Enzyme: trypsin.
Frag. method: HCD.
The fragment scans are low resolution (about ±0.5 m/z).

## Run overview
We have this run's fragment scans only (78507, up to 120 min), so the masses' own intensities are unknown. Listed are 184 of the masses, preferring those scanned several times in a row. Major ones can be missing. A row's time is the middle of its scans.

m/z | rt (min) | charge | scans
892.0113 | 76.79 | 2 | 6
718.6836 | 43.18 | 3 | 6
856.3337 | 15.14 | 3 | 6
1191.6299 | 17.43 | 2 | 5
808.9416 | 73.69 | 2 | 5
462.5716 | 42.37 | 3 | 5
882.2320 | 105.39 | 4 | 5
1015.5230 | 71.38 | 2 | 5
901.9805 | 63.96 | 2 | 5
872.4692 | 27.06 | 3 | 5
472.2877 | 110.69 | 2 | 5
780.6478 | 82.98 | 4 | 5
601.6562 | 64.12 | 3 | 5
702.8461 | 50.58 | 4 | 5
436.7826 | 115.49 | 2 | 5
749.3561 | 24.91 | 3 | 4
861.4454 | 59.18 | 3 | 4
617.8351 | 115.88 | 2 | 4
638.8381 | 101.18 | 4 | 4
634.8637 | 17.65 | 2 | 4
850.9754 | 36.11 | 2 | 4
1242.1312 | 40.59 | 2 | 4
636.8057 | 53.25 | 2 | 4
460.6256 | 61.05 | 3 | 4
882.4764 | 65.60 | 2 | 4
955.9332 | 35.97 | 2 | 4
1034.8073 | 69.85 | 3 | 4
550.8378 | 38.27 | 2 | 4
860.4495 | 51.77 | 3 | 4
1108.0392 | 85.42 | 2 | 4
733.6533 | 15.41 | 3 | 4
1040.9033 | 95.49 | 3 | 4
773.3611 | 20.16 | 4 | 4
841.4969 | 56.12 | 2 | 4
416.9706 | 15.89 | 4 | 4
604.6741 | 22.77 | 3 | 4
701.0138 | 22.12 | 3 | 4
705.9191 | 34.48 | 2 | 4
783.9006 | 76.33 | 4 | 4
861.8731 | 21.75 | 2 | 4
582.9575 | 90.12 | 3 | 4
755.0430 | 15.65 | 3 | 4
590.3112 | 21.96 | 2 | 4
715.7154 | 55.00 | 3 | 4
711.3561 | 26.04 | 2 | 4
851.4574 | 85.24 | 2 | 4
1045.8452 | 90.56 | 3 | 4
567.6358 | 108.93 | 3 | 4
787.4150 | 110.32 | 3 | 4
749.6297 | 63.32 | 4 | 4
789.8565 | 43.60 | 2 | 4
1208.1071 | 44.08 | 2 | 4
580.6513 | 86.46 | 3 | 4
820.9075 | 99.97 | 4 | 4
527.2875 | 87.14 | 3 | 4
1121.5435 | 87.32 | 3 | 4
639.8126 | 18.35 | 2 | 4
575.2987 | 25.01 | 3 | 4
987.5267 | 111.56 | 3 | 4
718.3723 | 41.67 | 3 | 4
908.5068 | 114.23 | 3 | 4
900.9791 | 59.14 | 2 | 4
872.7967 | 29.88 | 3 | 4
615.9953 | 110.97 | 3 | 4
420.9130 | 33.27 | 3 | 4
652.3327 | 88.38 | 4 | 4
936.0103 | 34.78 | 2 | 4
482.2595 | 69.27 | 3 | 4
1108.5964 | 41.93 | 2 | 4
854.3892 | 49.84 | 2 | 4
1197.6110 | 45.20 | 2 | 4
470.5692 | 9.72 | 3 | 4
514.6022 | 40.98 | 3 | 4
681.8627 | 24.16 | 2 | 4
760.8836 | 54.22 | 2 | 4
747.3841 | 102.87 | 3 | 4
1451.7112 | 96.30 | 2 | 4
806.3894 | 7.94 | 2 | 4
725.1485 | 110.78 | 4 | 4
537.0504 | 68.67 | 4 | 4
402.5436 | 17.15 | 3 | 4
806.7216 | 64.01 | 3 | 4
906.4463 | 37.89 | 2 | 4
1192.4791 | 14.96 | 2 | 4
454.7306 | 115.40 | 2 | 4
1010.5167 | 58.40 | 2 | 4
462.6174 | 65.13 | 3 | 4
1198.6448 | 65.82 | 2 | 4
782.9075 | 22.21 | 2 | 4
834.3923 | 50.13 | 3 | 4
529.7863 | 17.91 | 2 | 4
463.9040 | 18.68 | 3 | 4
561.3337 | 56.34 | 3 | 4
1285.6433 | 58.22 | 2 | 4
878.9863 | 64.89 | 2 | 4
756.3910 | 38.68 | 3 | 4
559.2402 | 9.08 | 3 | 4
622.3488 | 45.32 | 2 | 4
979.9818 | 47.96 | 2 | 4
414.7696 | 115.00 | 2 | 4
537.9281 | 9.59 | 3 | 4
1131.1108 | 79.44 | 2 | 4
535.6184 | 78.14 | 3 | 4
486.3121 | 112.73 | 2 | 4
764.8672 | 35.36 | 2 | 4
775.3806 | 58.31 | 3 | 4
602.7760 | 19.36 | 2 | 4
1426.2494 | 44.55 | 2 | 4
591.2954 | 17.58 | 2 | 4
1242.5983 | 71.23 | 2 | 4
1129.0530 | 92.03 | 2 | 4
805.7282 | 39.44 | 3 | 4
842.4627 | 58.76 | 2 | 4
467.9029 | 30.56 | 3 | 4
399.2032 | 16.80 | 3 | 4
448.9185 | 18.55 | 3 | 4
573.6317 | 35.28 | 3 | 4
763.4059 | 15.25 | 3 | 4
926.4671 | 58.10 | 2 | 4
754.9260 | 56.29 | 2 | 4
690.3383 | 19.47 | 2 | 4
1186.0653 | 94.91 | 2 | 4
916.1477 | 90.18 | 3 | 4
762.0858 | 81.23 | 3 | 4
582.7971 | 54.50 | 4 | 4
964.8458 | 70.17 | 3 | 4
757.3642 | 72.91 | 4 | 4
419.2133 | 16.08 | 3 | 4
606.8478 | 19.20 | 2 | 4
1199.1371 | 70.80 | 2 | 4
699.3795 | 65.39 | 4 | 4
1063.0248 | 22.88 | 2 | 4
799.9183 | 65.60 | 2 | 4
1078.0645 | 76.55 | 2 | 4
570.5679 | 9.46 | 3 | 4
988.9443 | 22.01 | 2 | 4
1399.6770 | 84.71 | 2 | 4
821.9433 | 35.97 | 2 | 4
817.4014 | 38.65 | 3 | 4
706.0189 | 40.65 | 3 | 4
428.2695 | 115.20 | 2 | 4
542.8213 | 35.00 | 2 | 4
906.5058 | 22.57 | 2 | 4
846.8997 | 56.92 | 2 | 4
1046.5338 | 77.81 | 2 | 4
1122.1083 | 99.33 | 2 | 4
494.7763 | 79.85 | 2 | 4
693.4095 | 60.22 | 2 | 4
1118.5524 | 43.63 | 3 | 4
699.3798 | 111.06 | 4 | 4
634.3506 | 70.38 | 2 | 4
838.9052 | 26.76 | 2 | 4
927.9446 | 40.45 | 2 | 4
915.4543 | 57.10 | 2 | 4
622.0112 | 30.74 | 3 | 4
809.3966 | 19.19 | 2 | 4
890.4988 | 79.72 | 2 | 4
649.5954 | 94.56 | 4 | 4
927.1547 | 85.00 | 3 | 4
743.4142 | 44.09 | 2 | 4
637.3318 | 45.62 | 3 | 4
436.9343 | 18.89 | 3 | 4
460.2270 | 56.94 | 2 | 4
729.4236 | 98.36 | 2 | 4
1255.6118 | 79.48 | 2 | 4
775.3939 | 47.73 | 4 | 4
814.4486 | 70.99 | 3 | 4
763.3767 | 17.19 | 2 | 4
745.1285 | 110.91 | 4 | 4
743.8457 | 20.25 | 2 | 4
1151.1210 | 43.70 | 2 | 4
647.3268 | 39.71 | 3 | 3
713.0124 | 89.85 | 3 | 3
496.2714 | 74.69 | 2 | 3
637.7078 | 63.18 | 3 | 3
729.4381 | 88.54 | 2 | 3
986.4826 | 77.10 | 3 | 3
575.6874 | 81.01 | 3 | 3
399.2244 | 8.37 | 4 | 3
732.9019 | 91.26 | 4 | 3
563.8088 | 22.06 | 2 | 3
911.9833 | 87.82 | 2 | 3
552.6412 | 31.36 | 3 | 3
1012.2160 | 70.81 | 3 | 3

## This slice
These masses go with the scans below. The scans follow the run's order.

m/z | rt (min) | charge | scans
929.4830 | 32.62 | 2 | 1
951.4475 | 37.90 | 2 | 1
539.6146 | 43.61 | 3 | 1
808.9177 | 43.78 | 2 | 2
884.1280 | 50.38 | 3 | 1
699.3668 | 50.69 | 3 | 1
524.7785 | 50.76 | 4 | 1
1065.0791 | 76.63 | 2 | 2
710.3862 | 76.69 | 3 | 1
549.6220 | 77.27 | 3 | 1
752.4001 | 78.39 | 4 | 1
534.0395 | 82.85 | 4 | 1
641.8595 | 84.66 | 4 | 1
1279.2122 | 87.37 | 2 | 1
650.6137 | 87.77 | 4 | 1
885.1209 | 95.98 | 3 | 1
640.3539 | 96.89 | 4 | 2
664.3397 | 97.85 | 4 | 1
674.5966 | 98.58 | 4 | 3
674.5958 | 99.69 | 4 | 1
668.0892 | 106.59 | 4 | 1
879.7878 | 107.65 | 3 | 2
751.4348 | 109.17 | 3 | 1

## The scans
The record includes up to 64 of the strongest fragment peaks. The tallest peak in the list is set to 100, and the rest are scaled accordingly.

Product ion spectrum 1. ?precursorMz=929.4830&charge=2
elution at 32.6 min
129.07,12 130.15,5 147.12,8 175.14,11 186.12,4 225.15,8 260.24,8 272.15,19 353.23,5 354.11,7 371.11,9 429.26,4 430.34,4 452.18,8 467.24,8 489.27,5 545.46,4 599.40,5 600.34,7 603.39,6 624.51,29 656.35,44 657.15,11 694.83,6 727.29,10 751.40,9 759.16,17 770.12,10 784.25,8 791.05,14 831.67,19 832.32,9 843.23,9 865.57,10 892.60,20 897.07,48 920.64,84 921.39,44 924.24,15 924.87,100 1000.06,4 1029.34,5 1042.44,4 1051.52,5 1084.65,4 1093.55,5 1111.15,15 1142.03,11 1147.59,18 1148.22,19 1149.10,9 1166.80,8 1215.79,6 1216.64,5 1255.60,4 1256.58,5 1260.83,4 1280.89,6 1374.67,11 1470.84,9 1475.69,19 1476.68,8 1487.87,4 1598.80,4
Assigned peaks: y1 +K at 147.12, y2 +I at 260.24, y6 at 603.39, y11 at 1260.83, y12 +N at 1374.67, y13 +I at 1487.87, y16²⁺ +GAN at 865.57, b2 +QG at 186.12, b4 +AN at 371.11, b7 +INE at 727.29, b11 at 1255.60, b15 at 1598.80, y1-H2O at 129.07, b4-H2O at 353.23, b4-NH3 at 354.11, b5-NH3 at 467.24, b14 or y13-NH3 at 1470.84, precursor-H2O²⁺ at 920.64
Ranking:
1. QGANINEIRQMSGAQIK (99%)

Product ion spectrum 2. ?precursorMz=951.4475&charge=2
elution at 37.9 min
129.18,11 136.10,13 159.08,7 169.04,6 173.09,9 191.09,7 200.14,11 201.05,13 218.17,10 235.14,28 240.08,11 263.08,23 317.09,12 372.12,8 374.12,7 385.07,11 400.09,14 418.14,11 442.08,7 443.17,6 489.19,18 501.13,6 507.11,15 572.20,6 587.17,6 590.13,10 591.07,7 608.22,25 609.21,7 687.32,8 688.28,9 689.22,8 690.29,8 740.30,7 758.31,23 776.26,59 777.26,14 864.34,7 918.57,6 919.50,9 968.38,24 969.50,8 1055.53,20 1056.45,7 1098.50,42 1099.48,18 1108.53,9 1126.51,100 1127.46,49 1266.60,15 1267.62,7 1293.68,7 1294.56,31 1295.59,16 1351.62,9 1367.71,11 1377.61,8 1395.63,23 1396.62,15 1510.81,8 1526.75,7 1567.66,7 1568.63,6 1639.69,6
Assigned peaks: y2 +TA at 191.09, y6 at 507.11, y7 +T at 608.22, y9 +PA at 776.26, y16 at 1526.75, y17 +L at 1639.69, b2 +YV at 263.08, b6 at 690.29, b8 +YD at 968.38, b9 +S at 1055.53, b10 +A at 1126.51, b12 +PA at 1294.56, b13 +T at 1395.63, b14 +D at 1510.81, b15 +G at 1567.66, y2-H2O at 173.09, y4-H2O at 317.09, y5-H2O at 374.12, y6-H2O at 489.19, y7-H2O at 590.13, y9-H2O at 758.31, b10-H2O at 1108.53, b13-H2O at 1377.61, a2 at 235.14, a10 at 1098.50, a12 at 1266.60, y7 M+1 at 609.21, y9 M+1 at 777.26, b8 M+1 at 969.50, b9 M+1 at 1056.45, b10 M+1 at 1127.46, b12 M+1 at 1295.59, b13 M+1 at 1396.62, b15 M+1 at 1568.63
Ranking:
1. YVLTGRYDSAPATDGSGTA (99%)

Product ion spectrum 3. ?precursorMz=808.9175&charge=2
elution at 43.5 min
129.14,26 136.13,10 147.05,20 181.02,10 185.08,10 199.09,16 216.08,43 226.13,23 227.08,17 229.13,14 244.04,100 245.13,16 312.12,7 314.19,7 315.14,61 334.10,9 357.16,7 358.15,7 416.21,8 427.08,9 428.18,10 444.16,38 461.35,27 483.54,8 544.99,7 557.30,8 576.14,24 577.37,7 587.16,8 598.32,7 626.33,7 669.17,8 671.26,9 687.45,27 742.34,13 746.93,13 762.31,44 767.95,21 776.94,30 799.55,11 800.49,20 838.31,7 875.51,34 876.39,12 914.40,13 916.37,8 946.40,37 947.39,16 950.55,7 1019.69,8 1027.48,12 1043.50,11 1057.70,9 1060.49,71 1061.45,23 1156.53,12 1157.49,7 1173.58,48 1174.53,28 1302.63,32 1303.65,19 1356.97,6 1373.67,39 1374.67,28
Assigned peaks: y1 +K at 147.05, y4 +SKV at 461.35, y5 +D at 576.14, y6 +W at 762.31, y7 +L at 875.51, y8 +A at 946.40, y9 +N at 1060.49, y10 +L at 1173.58, y10²⁺ at 587.16, y11 +E at 1302.63, y12 +A at 1373.67, y12²⁺ at 687.45, b2 +NE at 244.04, b3 +A at 315.14, b4 +E at 444.16, b5 +L at 557.30, b6 +N at 671.26, b7 +A at 742.34, y2-NH3 at 229.13, y3-NH3 at 357.16, y9-NH3 at 1043.50, b2-H2O at 226.13, b4-NH3 at 427.08, b8-NH3 at 838.31, a2 at 216.08, a4 at 416.21, b10 or y10-NH3 at 1156.53, y7 M+1 at 876.39, y8 M+1 at 947.39, y9 M+1 at 1061.45, y10 M+1 at 1174.53, y11 M+1 at 1303.65, y12 M+1 at 1374.67
Ranking:
1. NEAELNALWDSKVK (99%)

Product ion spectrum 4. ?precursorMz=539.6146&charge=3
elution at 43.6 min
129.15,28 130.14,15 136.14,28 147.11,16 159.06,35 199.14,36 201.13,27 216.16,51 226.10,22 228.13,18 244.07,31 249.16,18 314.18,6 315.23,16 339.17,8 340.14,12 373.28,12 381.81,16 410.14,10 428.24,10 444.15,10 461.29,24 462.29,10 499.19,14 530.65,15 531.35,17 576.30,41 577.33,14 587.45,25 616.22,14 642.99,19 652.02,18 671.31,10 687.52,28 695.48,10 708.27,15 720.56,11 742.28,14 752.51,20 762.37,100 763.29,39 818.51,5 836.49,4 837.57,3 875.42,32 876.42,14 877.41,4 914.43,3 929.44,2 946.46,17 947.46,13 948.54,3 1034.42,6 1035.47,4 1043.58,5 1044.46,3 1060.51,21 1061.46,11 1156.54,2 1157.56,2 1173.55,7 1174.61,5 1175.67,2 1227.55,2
Same neutral mass as scan 3, in a different charge state and at about the same time. Recurring here: that scan's y5, y6, y7, y8, y9, y10, y10²⁺ and y12²⁺.
Assigned peaks: y1 +K at 147.11, y4 +SKV at 461.29, y5 +D at 576.30, y6 +W at 762.37, y6²⁺ at 381.81, y7 +L at 875.42, y8 +A at 946.46, y9 +N at 1060.51, y9²⁺ at 530.65, y10 +L at 1173.55, y10²⁺ at 587.45, y11²⁺ +E at 652.02, y12²⁺ +A at 687.52, b2 +NE at 244.07, b3 +A at 315.23, b4 +E at 444.15, b6 +LN at 671.31, b7 +A at 742.28, b8²⁺ +L at 428.24, b10 +WD at 1156.54, y1-H2O at 129.15, y2-H2O at 228.13, y8-NH3 at 929.44, y9-NH3 at 1043.58, y11-H2O²⁺ at 642.99, b2-H2O at 226.10, a2 at 216.16, imm(W) at 159.06, y4 M+1 at 462.29, y5 M+1 at 577.33, y6 M+1 at 763.29, y7 M+1 at 876.42, y8 M+1 at 947.46, y9-NH3 M+1 at 1044.46, y9 M+1 at 1061.46, b10 M+1 at 1157.56, y10 M+1 at 1174.61
Ranking:
1. NEAELNALWDSKVK (99%)

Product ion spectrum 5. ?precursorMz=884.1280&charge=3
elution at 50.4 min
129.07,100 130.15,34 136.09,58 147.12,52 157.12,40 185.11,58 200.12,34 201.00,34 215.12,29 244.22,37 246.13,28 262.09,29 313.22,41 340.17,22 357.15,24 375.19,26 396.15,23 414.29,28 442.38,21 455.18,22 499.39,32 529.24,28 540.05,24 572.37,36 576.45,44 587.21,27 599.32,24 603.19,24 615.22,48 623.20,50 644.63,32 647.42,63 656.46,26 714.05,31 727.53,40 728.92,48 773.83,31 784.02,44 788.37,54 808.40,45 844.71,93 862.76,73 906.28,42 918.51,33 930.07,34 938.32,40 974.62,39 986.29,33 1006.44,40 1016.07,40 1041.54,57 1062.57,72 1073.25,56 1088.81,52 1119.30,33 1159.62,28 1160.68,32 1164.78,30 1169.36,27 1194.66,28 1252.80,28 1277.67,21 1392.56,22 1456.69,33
Assigned peaks: y1 +K at 147.12, y5 at 576.45, y7 +PD at 788.37, y10²⁺ +M[Oxidation]TH at 587.21, y13 +PDA at 1456.69, y13²⁺ at 728.92, y14³⁺ +Q at 529.24, y18²⁺ at 1006.44, y19²⁺ +L at 1062.57, y20²⁺ +L at 1119.30, y21²⁺ +T at 1169.36, b2 +IA at 185.11, b3 +Q at 313.22, b4 +T at 414.29, b11 at 1194.66, b23²⁺ at 1252.80, y1-H2O at 129.07, b4-H2O at 396.15, a2 at 157.12
Ranking:
1. IAQTLLNLAKQPDAM[Oxidation]THPDGMQIK (99%)

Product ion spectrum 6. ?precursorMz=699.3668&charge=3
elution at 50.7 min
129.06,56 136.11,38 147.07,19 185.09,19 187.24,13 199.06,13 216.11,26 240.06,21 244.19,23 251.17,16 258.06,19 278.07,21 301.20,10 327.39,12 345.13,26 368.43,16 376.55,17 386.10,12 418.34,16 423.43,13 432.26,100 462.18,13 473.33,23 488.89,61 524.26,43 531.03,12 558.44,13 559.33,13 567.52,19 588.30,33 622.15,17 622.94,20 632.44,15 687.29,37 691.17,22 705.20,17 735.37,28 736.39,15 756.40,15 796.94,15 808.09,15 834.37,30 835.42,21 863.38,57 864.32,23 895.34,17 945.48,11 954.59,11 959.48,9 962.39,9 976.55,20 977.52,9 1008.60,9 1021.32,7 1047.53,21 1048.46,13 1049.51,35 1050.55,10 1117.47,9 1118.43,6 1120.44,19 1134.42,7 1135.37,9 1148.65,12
Assigned peaks: y2 +KP at 244.19, y3²⁺ +E at 187.24, y5 +SQ at 588.30, y6 +V at 687.29, y7 +F at 834.37, y8 +Q at 962.39, y9 +S at 1049.51, y10 +A at 1120.44, b6 at 735.37, b6²⁺ at 368.43, b7 +Q at 863.38, b7²⁺ at 432.26, b8 +L at 976.55, b8²⁺ at 488.89, b9 +A at 1047.53, b9²⁺ at 524.26, b10 +S at 1134.42, b12²⁺ +QF at 705.20, y8-NH3 at 945.48, b8-NH3 at 959.48, b11-H2O²⁺ at 622.94, b2 or y4²⁺ at 251.17, imm(Y) at 136.11, b6 M+1 at 736.39, b7 M+1 at 864.32, b8 M+1 at 977.52, b9 M+1 at 1048.46, y9 M+1 at 1050.55
Ranking:
1. LHAHYLQLASQFVSQEKP (99%)

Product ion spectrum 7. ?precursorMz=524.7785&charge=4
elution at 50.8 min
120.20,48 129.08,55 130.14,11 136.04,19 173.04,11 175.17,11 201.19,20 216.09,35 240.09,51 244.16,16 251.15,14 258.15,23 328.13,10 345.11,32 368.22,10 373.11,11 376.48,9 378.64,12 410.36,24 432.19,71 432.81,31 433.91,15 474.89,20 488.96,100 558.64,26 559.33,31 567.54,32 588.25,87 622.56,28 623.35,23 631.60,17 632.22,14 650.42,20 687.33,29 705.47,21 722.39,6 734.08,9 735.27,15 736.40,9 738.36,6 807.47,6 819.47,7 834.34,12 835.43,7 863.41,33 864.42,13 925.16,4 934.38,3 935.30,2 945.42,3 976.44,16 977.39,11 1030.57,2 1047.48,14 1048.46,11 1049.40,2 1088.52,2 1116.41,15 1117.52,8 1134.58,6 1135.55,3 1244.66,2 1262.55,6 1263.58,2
Same neutral mass as scan 6, at another charge and at about the same time. Shared peaks include scan 6's b8²⁺, b9, b10, b12²⁺, y2, y5, y6 and y7.
Assigned peaks: y2 +KP at 244.16, y3 +E at 373.11, y5 +SQ at 588.25, y6 +V at 687.33, y7 +F at 834.34, y13²⁺ at 738.36, y14²⁺ +Y at 819.47, b2 +LH at 251.15, b6 at 735.27, b6²⁺ at 368.22, b7 +Q at 863.41, b7²⁺ at 432.19, b8 +L at 976.44, b8²⁺ at 488.96, b9 +A at 1047.48, b10 +S at 1134.58, b10²⁺ at 567.54, b11 +Q at 1262.55, b11²⁺ at 632.22, b12²⁺ +F at 705.47, y8-NH3 at 945.42, b9-NH3 at 1030.57, b11-H2O at 1244.66, imm(F) at 120.20, imm(Y) at 136.04, b6 M+1 at 736.40, b7 M+1 at 864.42, b8 M+1 at 977.39, b9 M+1 at 1048.46, b10 M+1 at 1135.55, b11 M+1 at 1263.58
Ranking:
1. LHAHYLQLASQFVSQEKP (99%)

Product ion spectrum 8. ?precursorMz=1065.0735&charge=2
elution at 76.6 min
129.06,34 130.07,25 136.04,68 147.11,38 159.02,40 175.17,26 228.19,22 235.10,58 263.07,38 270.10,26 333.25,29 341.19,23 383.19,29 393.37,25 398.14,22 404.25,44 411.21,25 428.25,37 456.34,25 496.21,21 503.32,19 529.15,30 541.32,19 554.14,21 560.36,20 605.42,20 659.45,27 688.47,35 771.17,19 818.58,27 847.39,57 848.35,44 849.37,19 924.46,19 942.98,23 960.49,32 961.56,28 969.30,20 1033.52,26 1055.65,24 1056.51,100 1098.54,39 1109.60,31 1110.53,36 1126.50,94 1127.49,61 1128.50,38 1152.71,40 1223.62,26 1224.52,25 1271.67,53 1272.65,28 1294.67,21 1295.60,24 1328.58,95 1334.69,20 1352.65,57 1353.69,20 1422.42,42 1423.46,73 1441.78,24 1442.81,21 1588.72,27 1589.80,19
Assigned peaks: y1 +K at 147.11, y12 at 1271.67, y13 +G at 1328.58, y14 +I at 1441.78, y15 +F at 1588.72, b4 at 428.25, b5 +I at 541.32, b6 +F at 688.47, y1-H2O at 129.06, b4-NH3 at 411.21, precursor-H2O²⁺ at 1056.51, y12 M+1 at 1272.65, y14 M+1 at 1442.81, y15 M+1 at 1589.80
Ranking:
1. QEGIIFIGPPSSAIRDMGIK (90%)

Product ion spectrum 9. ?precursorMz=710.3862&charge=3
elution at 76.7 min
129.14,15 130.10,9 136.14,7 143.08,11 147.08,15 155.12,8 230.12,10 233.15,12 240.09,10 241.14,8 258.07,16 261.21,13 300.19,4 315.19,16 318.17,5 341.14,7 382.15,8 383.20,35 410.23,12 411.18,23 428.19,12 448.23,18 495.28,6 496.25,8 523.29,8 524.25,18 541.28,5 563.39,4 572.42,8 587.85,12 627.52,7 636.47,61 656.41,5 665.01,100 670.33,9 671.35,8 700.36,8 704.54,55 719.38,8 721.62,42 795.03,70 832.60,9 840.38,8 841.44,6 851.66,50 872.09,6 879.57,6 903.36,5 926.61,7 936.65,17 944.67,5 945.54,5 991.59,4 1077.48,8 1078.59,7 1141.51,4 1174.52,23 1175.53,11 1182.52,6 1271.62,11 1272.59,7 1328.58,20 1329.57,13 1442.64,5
Same neutral mass as scan 8, at another charge and at about the same time. Recurring here: that scan's b4, b5, y1, y12 and y13.
Assigned peaks: y1 +K at 147.08, y4 +MGI at 448.23, y5 +D at 563.39, y6 +R at 719.38, y8 +AI at 903.36, y10 +SS at 1077.48, y11 +P at 1174.52, y11²⁺ at 587.85, y12 +P at 1271.62, y12²⁺ at 636.47, y13 +G at 1328.58, y13²⁺ at 665.01, y14²⁺ +I at 721.62, y15²⁺ +F at 795.03, y16²⁺ +I at 851.66, y18²⁺ +GI at 936.65, b2 +QE at 258.07, b3 +G at 315.19, b4 +I at 428.19, b5 +I at 541.28, y1-H2O at 129.14, y3-NH3 at 300.19, b2-H2O at 240.09, b4-H2O at 410.23, b4-NH3 at 411.18, b5-H2O at 523.29, b5-NH3 at 524.25, b6-H2O at 670.33, b8-H2O at 840.38, b18-H2O²⁺ at 926.61, a2 at 230.12, b16-H2O²⁺ or y7 at 832.60, precursor-H2O³⁺ at 704.54, y11 M+1 at 1175.53, y12 M+1 at 1272.59, y13 M+1 at 1329.57
Ranking:
1. QEGIIFIGPPSSAIRDMGIK (99%)

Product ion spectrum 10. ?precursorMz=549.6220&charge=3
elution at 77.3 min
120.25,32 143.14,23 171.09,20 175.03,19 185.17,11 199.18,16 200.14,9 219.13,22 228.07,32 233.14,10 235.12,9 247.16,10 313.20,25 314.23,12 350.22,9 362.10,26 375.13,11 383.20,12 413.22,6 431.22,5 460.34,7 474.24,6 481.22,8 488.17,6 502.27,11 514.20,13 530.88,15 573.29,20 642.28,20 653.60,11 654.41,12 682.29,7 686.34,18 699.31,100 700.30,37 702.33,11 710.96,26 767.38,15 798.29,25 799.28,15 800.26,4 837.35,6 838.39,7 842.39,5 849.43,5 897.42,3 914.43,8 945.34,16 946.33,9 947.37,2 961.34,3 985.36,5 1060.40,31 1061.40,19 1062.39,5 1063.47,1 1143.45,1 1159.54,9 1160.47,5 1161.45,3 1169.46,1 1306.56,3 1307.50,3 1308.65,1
Assigned peaks: y1 +R at 175.03, y3 +AH at 383.20, y4 +M at 514.20, y6 +GA at 642.28, y7 +G at 699.31, y7²⁺ at 350.22, y8 +V at 798.29, y9 +F at 945.34, y10 +D at 1060.40, y10²⁺ at 530.88, y11 +V at 1159.54, y12 +F at 1306.56, y12²⁺ at 653.60, y15²⁺ +GGI at 767.38, b2 +LG at 171.09, b3 +G at 228.07, b5 +IF at 488.17, b7 +VD at 702.33, b8 +F at 849.43, y7-NH3 at 682.29, a2 at 143.14, a4 at 313.20, a5 at 460.34, imm(F) at 120.25, y7 M+1 at 700.30, y8 M+1 at 799.28, y9 M+1 at 946.33, y10 M+1 at 1061.40, y11 M+1 at 1160.47, y12 M+1 at 1307.50
Ranking:
1. LGGIFVDFVGGAMAHR (99%)

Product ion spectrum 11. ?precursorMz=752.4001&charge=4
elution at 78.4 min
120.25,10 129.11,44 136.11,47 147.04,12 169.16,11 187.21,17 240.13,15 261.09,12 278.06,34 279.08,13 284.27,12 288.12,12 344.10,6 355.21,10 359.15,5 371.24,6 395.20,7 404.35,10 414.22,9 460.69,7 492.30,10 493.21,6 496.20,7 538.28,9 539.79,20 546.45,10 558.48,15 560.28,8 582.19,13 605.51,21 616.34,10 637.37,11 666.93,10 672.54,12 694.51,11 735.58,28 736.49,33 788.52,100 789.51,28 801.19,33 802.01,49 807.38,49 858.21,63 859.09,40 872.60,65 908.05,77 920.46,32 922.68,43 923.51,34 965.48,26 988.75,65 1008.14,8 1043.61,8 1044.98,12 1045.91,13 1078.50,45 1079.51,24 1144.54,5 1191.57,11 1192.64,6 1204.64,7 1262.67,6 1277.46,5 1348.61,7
Assigned peaks: -
Ranking: unknown

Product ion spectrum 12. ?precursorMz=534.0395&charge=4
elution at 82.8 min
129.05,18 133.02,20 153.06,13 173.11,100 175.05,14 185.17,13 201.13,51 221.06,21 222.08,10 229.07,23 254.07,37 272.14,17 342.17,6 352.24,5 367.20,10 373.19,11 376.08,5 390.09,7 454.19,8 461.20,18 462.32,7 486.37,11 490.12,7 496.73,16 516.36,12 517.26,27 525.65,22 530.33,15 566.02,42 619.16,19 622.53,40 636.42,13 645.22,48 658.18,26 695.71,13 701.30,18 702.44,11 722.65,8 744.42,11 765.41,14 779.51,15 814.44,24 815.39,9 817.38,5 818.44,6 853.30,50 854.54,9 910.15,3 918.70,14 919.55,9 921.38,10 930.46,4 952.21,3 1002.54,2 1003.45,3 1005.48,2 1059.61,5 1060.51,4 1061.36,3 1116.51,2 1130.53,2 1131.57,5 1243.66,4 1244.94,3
Assigned peaks: y3 +SRK at 390.09, y4 +A at 461.20, y7 +N[Deamidated]KI at 817.38, y8 +L at 930.46, y9 +E at 1059.61, y9²⁺ at 530.33, y10 +A at 1130.53, y10²⁺ at 566.02, y11 +L at 1243.66, y11²⁺ at 622.53, y12²⁺ +A at 658.18, y13²⁺ +E at 722.65, y14²⁺ +N at 779.51, y15²⁺ +F at 853.30, y16²⁺ +M at 918.70, y17³⁺ +P at 645.22, b2 +TV at 201.13, b9 at 1003.45, y1-H2O at 129.05, y3-NH3 at 373.19, a2 at 173.11, y4 M+1 at 462.32, y9 M+1 at 1060.51
Ranking:
1. TVPMFNEALAELN[Deamidated]KIASRK (85%)

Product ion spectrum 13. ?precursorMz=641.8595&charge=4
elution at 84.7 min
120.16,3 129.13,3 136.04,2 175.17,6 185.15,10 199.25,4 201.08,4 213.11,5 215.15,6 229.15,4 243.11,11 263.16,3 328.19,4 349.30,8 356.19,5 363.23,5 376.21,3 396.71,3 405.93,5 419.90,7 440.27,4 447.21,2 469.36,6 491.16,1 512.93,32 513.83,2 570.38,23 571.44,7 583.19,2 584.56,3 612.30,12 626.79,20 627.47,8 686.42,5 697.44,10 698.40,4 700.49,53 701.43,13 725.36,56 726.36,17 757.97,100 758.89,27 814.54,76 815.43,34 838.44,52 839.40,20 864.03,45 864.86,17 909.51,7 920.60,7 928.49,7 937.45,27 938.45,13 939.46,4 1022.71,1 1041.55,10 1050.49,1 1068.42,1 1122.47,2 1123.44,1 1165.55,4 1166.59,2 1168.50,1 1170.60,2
Assigned peaks: y1 +R at 175.17, y3 +HQ at 440.27, y6²⁺ +PVR at 396.71, y8²⁺ +MT at 512.93, y10²⁺ +ID at 626.79, y11²⁺ +F at 700.49, y12²⁺ +D at 757.97, y13²⁺ +I at 814.54, y14²⁺ +V at 864.03, b6 at 612.30, b7 +L at 725.36, b7²⁺ at 363.23, b8 +I at 838.44, b8²⁺ at 419.90, b9 +V at 937.45, b9²⁺ at 469.36, b11 +ID at 1165.55, a7 at 697.44, a9 at 909.51, y9²⁺ or y14-H2O³⁺ at 570.38, imm(F) at 120.16, b7 M+1 at 726.36, b8 M+1 at 839.40, b9 M+1 at 938.45, b11 M+1 at 1166.59
Ranking:
1. LRDLGGLIVIDFIDMTPVRHQR (99%)

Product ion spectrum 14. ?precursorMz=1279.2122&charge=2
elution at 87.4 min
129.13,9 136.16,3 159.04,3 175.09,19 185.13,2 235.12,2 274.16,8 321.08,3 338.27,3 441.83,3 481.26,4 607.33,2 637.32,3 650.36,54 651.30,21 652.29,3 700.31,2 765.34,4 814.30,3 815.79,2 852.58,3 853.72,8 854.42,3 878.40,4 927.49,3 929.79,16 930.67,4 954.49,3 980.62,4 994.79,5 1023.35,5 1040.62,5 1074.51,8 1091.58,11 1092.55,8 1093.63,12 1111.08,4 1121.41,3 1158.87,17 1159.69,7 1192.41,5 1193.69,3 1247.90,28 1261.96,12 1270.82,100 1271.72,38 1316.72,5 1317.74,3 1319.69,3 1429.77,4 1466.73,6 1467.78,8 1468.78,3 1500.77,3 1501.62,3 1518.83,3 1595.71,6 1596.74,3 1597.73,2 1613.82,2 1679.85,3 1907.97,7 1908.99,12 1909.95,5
Assigned peaks: y1 +R at 175.09, y2 +Y at 338.27, y5 +NVV at 650.36, y6 +D at 765.34, y7 +L at 878.40, y9 +GR at 1091.58, y16²⁺ at 929.79, y21²⁺ at 1158.87, b7 at 700.31, b8 +N at 814.30, b9 +L at 927.49, b10 +L at 1040.62, b14 at 1466.73, b16 +GR at 1679.85, b18 +LD at 1907.97, b18²⁺ at 954.49, y2-NH3 at 321.08, y9-NH3 at 1074.51, y11-NH3 at 1316.72, y12-NH3 at 1429.77, y13-NH3 at 1500.77, y14-NH3 at 1613.82, b11-H2O at 1093.63, b13-H2O at 1319.69, imm(Y) at 136.16, y5 M+1 at 651.30, y9 M+1 at 1092.55, y11-NH3 M+1 at 1317.74, y13-NH3 M+1 at 1501.62
Ranking:
1. LKGNTGENLLALLEGRLDNVVYR (99%)

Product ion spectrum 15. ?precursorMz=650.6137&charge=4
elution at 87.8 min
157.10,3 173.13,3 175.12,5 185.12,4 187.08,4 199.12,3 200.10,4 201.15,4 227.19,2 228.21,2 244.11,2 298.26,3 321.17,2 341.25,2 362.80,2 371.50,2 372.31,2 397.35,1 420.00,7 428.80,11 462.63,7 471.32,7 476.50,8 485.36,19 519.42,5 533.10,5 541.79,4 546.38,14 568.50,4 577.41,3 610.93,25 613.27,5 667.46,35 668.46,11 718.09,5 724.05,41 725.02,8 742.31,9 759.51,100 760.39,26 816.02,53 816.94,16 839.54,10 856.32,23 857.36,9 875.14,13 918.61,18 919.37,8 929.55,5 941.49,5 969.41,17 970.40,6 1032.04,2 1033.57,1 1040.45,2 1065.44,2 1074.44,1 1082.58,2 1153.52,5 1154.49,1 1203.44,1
Against scan 14, the neutral mass is about 42.02 Da heavier. Shared peaks include that scan's y1 and y16²⁺. Moved by the same mass: scan 14's b7 to 742.31, b8 to 856.32, b9 to 969.41, b10 to 1082.58.
Assigned peaks: y1 +R at 175.12, y9²⁺ at 546.38, y10²⁺ +E at 610.93, y11²⁺ +L at 667.46, y12²⁺ +L at 724.05, y13²⁺ +A at 759.51, y14²⁺ +L at 816.02, y16²⁺ +NL at 929.55, b3 +[Acetyl]-LKG at 341.25, b4²⁺ +N at 228.21, b6 +TG at 613.27, b7 +E at 742.31, b8 +N at 856.32, b8²⁺ at 428.80, b9 +L at 969.41, b9²⁺ at 485.36, b10 +L at 1082.58, b10²⁺ at 541.79, b11 +A at 1153.52, b11²⁺ at 577.41, y1-H2O at 157.10, a9 at 941.49, b8 M+1 at 857.36, b9 M+1 at 970.40, b11 M+1 at 1154.49
Ranking:
1. [Acetyl]-LKGNTGENLLALLEGRLDNVVYR (80%)

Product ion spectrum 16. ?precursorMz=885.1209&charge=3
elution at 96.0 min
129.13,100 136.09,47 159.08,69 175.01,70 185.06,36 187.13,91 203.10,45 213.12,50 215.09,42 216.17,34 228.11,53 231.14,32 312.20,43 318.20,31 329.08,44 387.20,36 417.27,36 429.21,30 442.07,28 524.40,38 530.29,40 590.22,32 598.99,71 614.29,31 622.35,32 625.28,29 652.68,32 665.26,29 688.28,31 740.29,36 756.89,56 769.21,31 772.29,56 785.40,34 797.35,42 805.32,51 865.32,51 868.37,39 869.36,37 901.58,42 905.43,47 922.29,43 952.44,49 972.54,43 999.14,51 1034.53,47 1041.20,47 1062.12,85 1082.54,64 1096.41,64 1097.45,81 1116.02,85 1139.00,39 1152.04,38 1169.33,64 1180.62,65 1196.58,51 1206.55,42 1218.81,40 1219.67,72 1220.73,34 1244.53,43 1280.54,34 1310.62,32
Assigned peaks: y1 +R at 175.01, y3 +LV at 387.20, y4 +H at 524.40, y6 +SW at 797.35, y7 +A at 868.37, y9 +ND at 1097.45, y10 +M[Oxidation] at 1244.53, y19²⁺ at 1116.02, b6 at 740.29, b8 +VL at 952.44, b10²⁺ +VQ at 590.22, b11 +M at 1310.62, b17²⁺ at 972.54, imm(Y) at 136.09, imm(W) at 159.08
Ranking:
1. KFFPGYVLVQMVM[Oxidation]NDASWHLVR (95%)

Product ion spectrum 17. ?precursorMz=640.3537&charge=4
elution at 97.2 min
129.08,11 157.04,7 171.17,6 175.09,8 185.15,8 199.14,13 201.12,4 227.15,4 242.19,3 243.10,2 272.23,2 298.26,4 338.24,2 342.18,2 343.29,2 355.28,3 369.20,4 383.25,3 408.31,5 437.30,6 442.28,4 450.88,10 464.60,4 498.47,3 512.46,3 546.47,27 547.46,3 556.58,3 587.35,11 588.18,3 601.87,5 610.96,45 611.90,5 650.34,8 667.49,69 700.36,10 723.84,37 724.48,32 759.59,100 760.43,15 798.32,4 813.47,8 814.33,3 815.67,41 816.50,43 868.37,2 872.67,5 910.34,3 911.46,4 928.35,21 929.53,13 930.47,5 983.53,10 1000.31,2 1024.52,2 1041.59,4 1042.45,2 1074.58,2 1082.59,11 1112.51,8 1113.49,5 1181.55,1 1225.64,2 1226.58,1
Compared with scan 14, the neutral mass is about 0.98 Da heavier. Shared peaks include scan 14's b7, y1, y2 and y5.
Assigned peaks: y1 +R at 175.09, y2 +Y at 338.24, y3 +V at 437.30, y5 +NV at 650.34, y6²⁺ +D at 383.25, y9²⁺ +GRL at 546.47, y10²⁺ +E at 610.96, y11²⁺ +L at 667.49, y12²⁺ +L at 723.84, y13²⁺ +A at 759.59, y15²⁺ +LL at 872.67, b2 +LK at 242.19, b7 at 700.36, b8²⁺ +N[Deamidated] at 408.31, b9 +L at 928.35, b10 +L at 1041.59, b11 +A at 1112.51, b12 +L at 1225.64, y1-H2O at 157.04, b8-NH3 at 798.32, b9-NH3 at 911.46, b10-NH3 at 1024.52, y14²⁺ or y22³⁺ at 815.67, b9 M+1 at 929.53, b10 M+1 at 1042.45, b11 M+1 at 1113.49, b12 M+1 at 1226.58
Ranking:
1. LKGNTGEN[Deamidated]LLALLEGRLDNVVYR (55%)
2. LKGN[Deamidated]TGENLLALLEGRLDNVVYR (35%)

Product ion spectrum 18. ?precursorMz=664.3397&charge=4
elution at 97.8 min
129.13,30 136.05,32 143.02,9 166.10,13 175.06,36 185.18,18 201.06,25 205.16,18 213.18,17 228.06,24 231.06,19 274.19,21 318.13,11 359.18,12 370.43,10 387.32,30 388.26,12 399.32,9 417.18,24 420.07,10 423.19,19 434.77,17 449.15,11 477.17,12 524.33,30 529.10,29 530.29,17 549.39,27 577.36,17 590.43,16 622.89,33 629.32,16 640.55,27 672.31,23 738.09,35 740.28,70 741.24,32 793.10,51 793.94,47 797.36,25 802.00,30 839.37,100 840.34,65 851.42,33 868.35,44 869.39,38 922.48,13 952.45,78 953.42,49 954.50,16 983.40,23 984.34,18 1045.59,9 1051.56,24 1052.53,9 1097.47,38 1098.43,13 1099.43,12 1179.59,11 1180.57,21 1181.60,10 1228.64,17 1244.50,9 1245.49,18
Assigned peaks: y1 +R at 175.06, y2 +V at 274.19, y3 +L at 387.32, y4 +H at 524.33, y6 +SW at 797.36, y6²⁺ at 399.32, y7 +A at 868.35, y7²⁺ at 434.77, y8 +D at 983.40, y9 +N at 1097.47, y9²⁺ at 549.39, y10 +M[Oxidation] at 1244.50, y10²⁺ at 622.89, y11²⁺ +V at 672.31, y12²⁺ +M at 738.09, y13²⁺ +Q at 802.00, y14²⁺ +V at 851.42, b3 +KFF at 423.19, b5 +PG at 577.36, b6 +Y at 740.28, b7 +V at 839.37, b7²⁺ at 420.07, b8 +L at 952.45, b8²⁺ at 477.17, b9 +V at 1051.56, b10 +Q at 1179.59, b10²⁺ at 590.43, y20-H2O²⁺ at 1180.57, imm(Y) at 136.05, b6 M+1 at 741.24, b7 M+1 at 840.34, b8 M+1 at 953.42, y8 M+1 at 984.34, b9 M+1 at 1052.53, y9 M+1 at 1098.43
Ranking:
1. KFFPGYVLVQMVM[Oxidation]NDASWHLVR selected as M+1 (90%)

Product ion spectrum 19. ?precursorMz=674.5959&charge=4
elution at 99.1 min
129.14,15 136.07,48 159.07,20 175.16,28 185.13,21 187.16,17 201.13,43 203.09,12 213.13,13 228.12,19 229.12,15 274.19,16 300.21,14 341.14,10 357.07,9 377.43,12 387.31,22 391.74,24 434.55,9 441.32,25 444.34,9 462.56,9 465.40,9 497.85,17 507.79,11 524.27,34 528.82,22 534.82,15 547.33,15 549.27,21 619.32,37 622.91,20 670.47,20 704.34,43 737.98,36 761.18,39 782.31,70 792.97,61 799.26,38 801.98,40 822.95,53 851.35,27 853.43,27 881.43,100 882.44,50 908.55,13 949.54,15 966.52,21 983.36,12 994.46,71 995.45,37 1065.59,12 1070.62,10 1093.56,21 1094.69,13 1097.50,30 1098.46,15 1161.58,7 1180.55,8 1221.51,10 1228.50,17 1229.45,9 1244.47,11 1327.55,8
Assigned peaks: y1 +R at 175.16, y2 +V at 274.19, y3 +L at 387.31, y4 +H at 524.27, y8 at 983.36, y9 +N at 1097.50, y9²⁺ at 549.27, y10 +M[Oxidation] at 1244.47, y10²⁺ at 622.91, y12²⁺ +MV at 737.98, y13²⁺ +Q at 801.98, y14²⁺ +V at 851.35, b5 at 619.32, b6 +Y at 782.31, b6²⁺ at 391.74, b7 +V at 881.43, b7²⁺ at 441.32, b8 +L at 994.46, b8²⁺ at 497.85, b9 +V at 1093.56, b9²⁺ at 547.33, b10 +Q at 1221.51, y20-H2O²⁺ at 1180.55, b2-H2O at 300.21, a7 at 853.43, a9 at 1065.59, a8 or y8-NH3 at 966.52, imm(Y) at 136.07, imm(W) at 159.07, b7 M+1 at 882.44, b8 M+1 at 995.45, b9 M+1 at 1094.69, y9 M+1 at 1098.46
Ranking:
1. [Acetyl]-KFFPGYVLVQMVM[Oxidation]NDASWHLVR (30%)
2. K[Acetyl]FFPGYVLVQMVM[Oxidation]NDASWHLVR (15%)
3. [Acetyl]-KFFPGYVLVQM[Oxidation]VMNDASWHLVR (10%)

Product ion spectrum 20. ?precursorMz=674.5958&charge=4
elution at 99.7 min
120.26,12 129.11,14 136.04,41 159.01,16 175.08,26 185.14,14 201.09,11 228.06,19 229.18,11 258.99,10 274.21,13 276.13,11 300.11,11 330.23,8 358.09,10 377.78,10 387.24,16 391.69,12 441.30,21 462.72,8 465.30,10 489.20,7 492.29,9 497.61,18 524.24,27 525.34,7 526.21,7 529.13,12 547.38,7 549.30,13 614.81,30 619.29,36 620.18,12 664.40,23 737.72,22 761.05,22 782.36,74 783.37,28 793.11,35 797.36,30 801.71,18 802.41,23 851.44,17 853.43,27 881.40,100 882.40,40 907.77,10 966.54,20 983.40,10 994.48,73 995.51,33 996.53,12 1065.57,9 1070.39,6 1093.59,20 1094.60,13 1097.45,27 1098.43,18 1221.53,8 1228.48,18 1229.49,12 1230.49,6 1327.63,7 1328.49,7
Assigned peaks: -
Ranking: no confident match

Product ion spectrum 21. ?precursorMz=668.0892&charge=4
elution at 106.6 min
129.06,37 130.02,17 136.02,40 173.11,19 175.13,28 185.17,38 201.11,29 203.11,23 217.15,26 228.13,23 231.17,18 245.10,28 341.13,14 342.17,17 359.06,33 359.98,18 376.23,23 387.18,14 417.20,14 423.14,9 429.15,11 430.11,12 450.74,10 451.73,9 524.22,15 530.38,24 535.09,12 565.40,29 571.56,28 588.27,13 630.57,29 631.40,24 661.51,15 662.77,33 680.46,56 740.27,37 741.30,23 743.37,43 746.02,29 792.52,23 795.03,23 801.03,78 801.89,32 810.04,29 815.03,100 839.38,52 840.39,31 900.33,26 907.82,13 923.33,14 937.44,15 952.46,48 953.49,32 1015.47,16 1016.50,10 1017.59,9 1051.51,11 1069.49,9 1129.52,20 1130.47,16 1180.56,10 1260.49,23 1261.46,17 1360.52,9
Against scan 16, this peptide measures about 15.99 Da heavier. Recurring here: that scan's b6, b8, y1, y3 and y4. Shifted by that mass: scan 16's y10 to 1260.49.
Assigned peaks: y1 +R at 175.13, y3 +LV at 387.18, y4 +H at 524.22, y7 +ASW[Dioxidation] at 900.33, y7²⁺ at 450.74, y8 +D at 1015.47, y9 +N at 1129.52, y9²⁺ at 565.40, y10 +M at 1260.49, y11²⁺ +V at 680.46, y12²⁺ +M at 746.02, y13²⁺ +Q at 810.04, b3 +KFF at 423.14, b6 +PGY at 740.27, b7 +V at 839.38, b8 +L at 952.46, b9 +V at 1051.51, y13-H2O²⁺ at 801.03, imm(Y) at 136.02, b6 M+1 at 741.30, b7 M+1 at 840.39, b8 M+1 at 953.49, y8 M+1 at 1016.50, y9 M+1 at 1130.47, y10 M+1 at 1261.46
Ranking:
1. KFFPGYVLVQMVMNDASW[Dioxidation]HLVR (85%)

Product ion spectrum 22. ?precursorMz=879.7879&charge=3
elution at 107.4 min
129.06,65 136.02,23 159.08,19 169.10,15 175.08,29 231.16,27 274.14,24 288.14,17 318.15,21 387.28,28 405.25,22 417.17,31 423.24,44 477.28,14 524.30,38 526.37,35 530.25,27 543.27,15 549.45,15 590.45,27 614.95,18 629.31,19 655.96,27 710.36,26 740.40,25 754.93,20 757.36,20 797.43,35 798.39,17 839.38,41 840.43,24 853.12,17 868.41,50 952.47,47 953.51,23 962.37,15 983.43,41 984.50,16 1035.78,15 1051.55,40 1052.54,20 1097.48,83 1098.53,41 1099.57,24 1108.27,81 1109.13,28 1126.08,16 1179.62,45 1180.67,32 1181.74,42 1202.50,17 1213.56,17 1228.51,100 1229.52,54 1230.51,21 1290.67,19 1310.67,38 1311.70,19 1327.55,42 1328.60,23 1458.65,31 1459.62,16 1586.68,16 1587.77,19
Against scan 16, this peptide measures about 16.00 Da lighter. The peaks in common include that scan's b10²⁺, b11, y1, y3, y4, y6, y7 and y9. Shifted by that mass, divided by the ion's charge: scan 16's y10 to 1228.51, y19²⁺ to 1108.27.
Assigned peaks: y1 +R at 175.08, y2 +V at 274.14, y3 +L at 387.28, y4 +H at 524.30, y5 +W at 710.36, y6 +S at 797.43, y7 +A at 868.41, y8 +D at 983.43, y9 +N at 1097.48, y9²⁺ at 549.45, y10 +M at 1228.51, y10²⁺ at 614.95, y11 +V at 1327.55, y12 +M at 1458.65, y13 +Q at 1586.68, y19²⁺ at 1108.27, y20²⁺ +F at 1181.74, b3 +KFF at 423.24, b6 +PGY at 740.40, b7 +V at 839.38, b8 +L at 952.47, b9 +V at 1051.55, b9²⁺ at 526.37, b10 +Q at 1179.62, b10²⁺ at 590.45, b11 +M at 1310.67, b11²⁺ at 655.96, b19²⁺ at 1126.08, b3-H2O at 405.25, imm(Y) at 136.02, imm(W) at 159.08, y6 M+1 at 798.39, b7 M+1 at 840.43, b8 M+1 at 953.51, y8 M+1 at 984.50, b9 M+1 at 1052.54, y9 M+1 at 1098.53, b10 M+1 at 1180.67, y10 M+1 at 1229.52, b11 M+1 at 1311.70, y11 M+1 at 1328.60, y12 M+1 at 1459.62, y13 M+1 at 1587.77
Ranking:
1. KFFPGYVLVQMVMNDASWHLVR (99%)

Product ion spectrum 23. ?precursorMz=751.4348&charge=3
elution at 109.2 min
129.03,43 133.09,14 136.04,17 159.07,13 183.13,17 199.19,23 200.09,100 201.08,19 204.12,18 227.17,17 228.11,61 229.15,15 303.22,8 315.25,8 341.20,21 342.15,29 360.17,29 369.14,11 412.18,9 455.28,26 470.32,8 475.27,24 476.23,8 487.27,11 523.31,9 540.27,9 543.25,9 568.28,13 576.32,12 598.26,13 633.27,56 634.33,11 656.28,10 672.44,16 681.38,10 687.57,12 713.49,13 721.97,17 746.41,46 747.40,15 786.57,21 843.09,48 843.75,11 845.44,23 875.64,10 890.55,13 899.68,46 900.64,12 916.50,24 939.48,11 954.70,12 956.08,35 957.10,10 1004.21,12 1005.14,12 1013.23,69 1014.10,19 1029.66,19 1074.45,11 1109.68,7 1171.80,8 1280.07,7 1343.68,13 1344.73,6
Assigned peaks: y2 +GK at 204.12, y3 +V at 303.22, y4 +G at 360.17, y5 +N[Deamidated] at 475.27, y6 +T at 576.32, y7 +G at 633.27, y8 +L at 746.41, y9 +V at 845.44, y10 +A at 916.50, y11 +L at 1029.66, y14 +GEK at 1343.68, y14²⁺ at 672.44, y15²⁺ +V at 721.97, y16²⁺ +E at 786.57, y17²⁺ +L at 843.09, y18²⁺ +L at 899.68, y19²⁺ +L at 956.08, y20²⁺ +N at 1013.23, b2 +NL at 228.11, b3 +N at 342.15, b4 +L at 455.28, b5 +L at 568.28, b6 +L at 681.38, y1-H2O at 129.03, y18-H2O²⁺ at 890.55, y20-H2O²⁺ at 1004.21, a2 at 200.09, y5 M+1 at 476.23, y7 M+1 at 634.33, y8 M+1 at 747.40, y14 M+1 at 1344.73
Ranking:
1. NLNLLLEVGEKLAVLGTN[Deamidated]GVGK (99%)

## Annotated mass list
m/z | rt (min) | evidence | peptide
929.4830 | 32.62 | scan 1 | QGANINEIRQMSGAQIK
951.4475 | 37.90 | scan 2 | YVLTGRYDSAPATDGSGTA
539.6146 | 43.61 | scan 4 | NEAELNALWDSKVK
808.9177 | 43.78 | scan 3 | NEAELNALWDSKVK
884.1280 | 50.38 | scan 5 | IAQTLLNLAKQPDAM[Oxidation]THPDGMQIK
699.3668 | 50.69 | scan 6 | LHAHYLQLASQFVSQEKP
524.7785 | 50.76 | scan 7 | LHAHYLQLASQFVSQEKP
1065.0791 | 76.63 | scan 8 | QEGIIFIGPPSSAIRDMGIK
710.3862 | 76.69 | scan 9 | QEGIIFIGPPSSAIRDMGIK
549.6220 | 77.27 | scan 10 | LGGIFVDFVGGAMAHR
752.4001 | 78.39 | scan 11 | not assigned
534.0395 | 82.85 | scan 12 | TVPMFNEALAELN[Deamidated]KIASRK
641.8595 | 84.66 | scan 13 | LRDLGGLIVIDFIDMTPVRHQR
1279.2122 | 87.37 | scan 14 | LKGNTGENLLALLEGRLDNVVYR
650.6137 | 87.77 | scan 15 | [Acetyl]-LKGNTGENLLALLEGRLDNVVYR (uncertain)
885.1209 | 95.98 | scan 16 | KFFPGYVLVQMVM[Oxidation]NDASWHLVR
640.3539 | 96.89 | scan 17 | LKGNTGEN[Deamidated]LLALLEGRLDNVVYR (site uncertain)
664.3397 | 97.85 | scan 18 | KFFPGYVLVQMVM[Oxidation]NDASWHLVR selected as M+1
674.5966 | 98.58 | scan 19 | [Acetyl]-KFFPGYVLVQMVM[Oxidation]NDASWHLVR (only a guess)
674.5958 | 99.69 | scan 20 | not assigned
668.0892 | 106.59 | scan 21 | KFFPGYVLVQMVMNDASW[Dioxidation]HLVR
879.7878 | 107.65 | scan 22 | KFFPGYVLVQMVMNDASWHLVR
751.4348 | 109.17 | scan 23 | NLNLLLEVGEKLAVLGTN[Deamidated]GVGK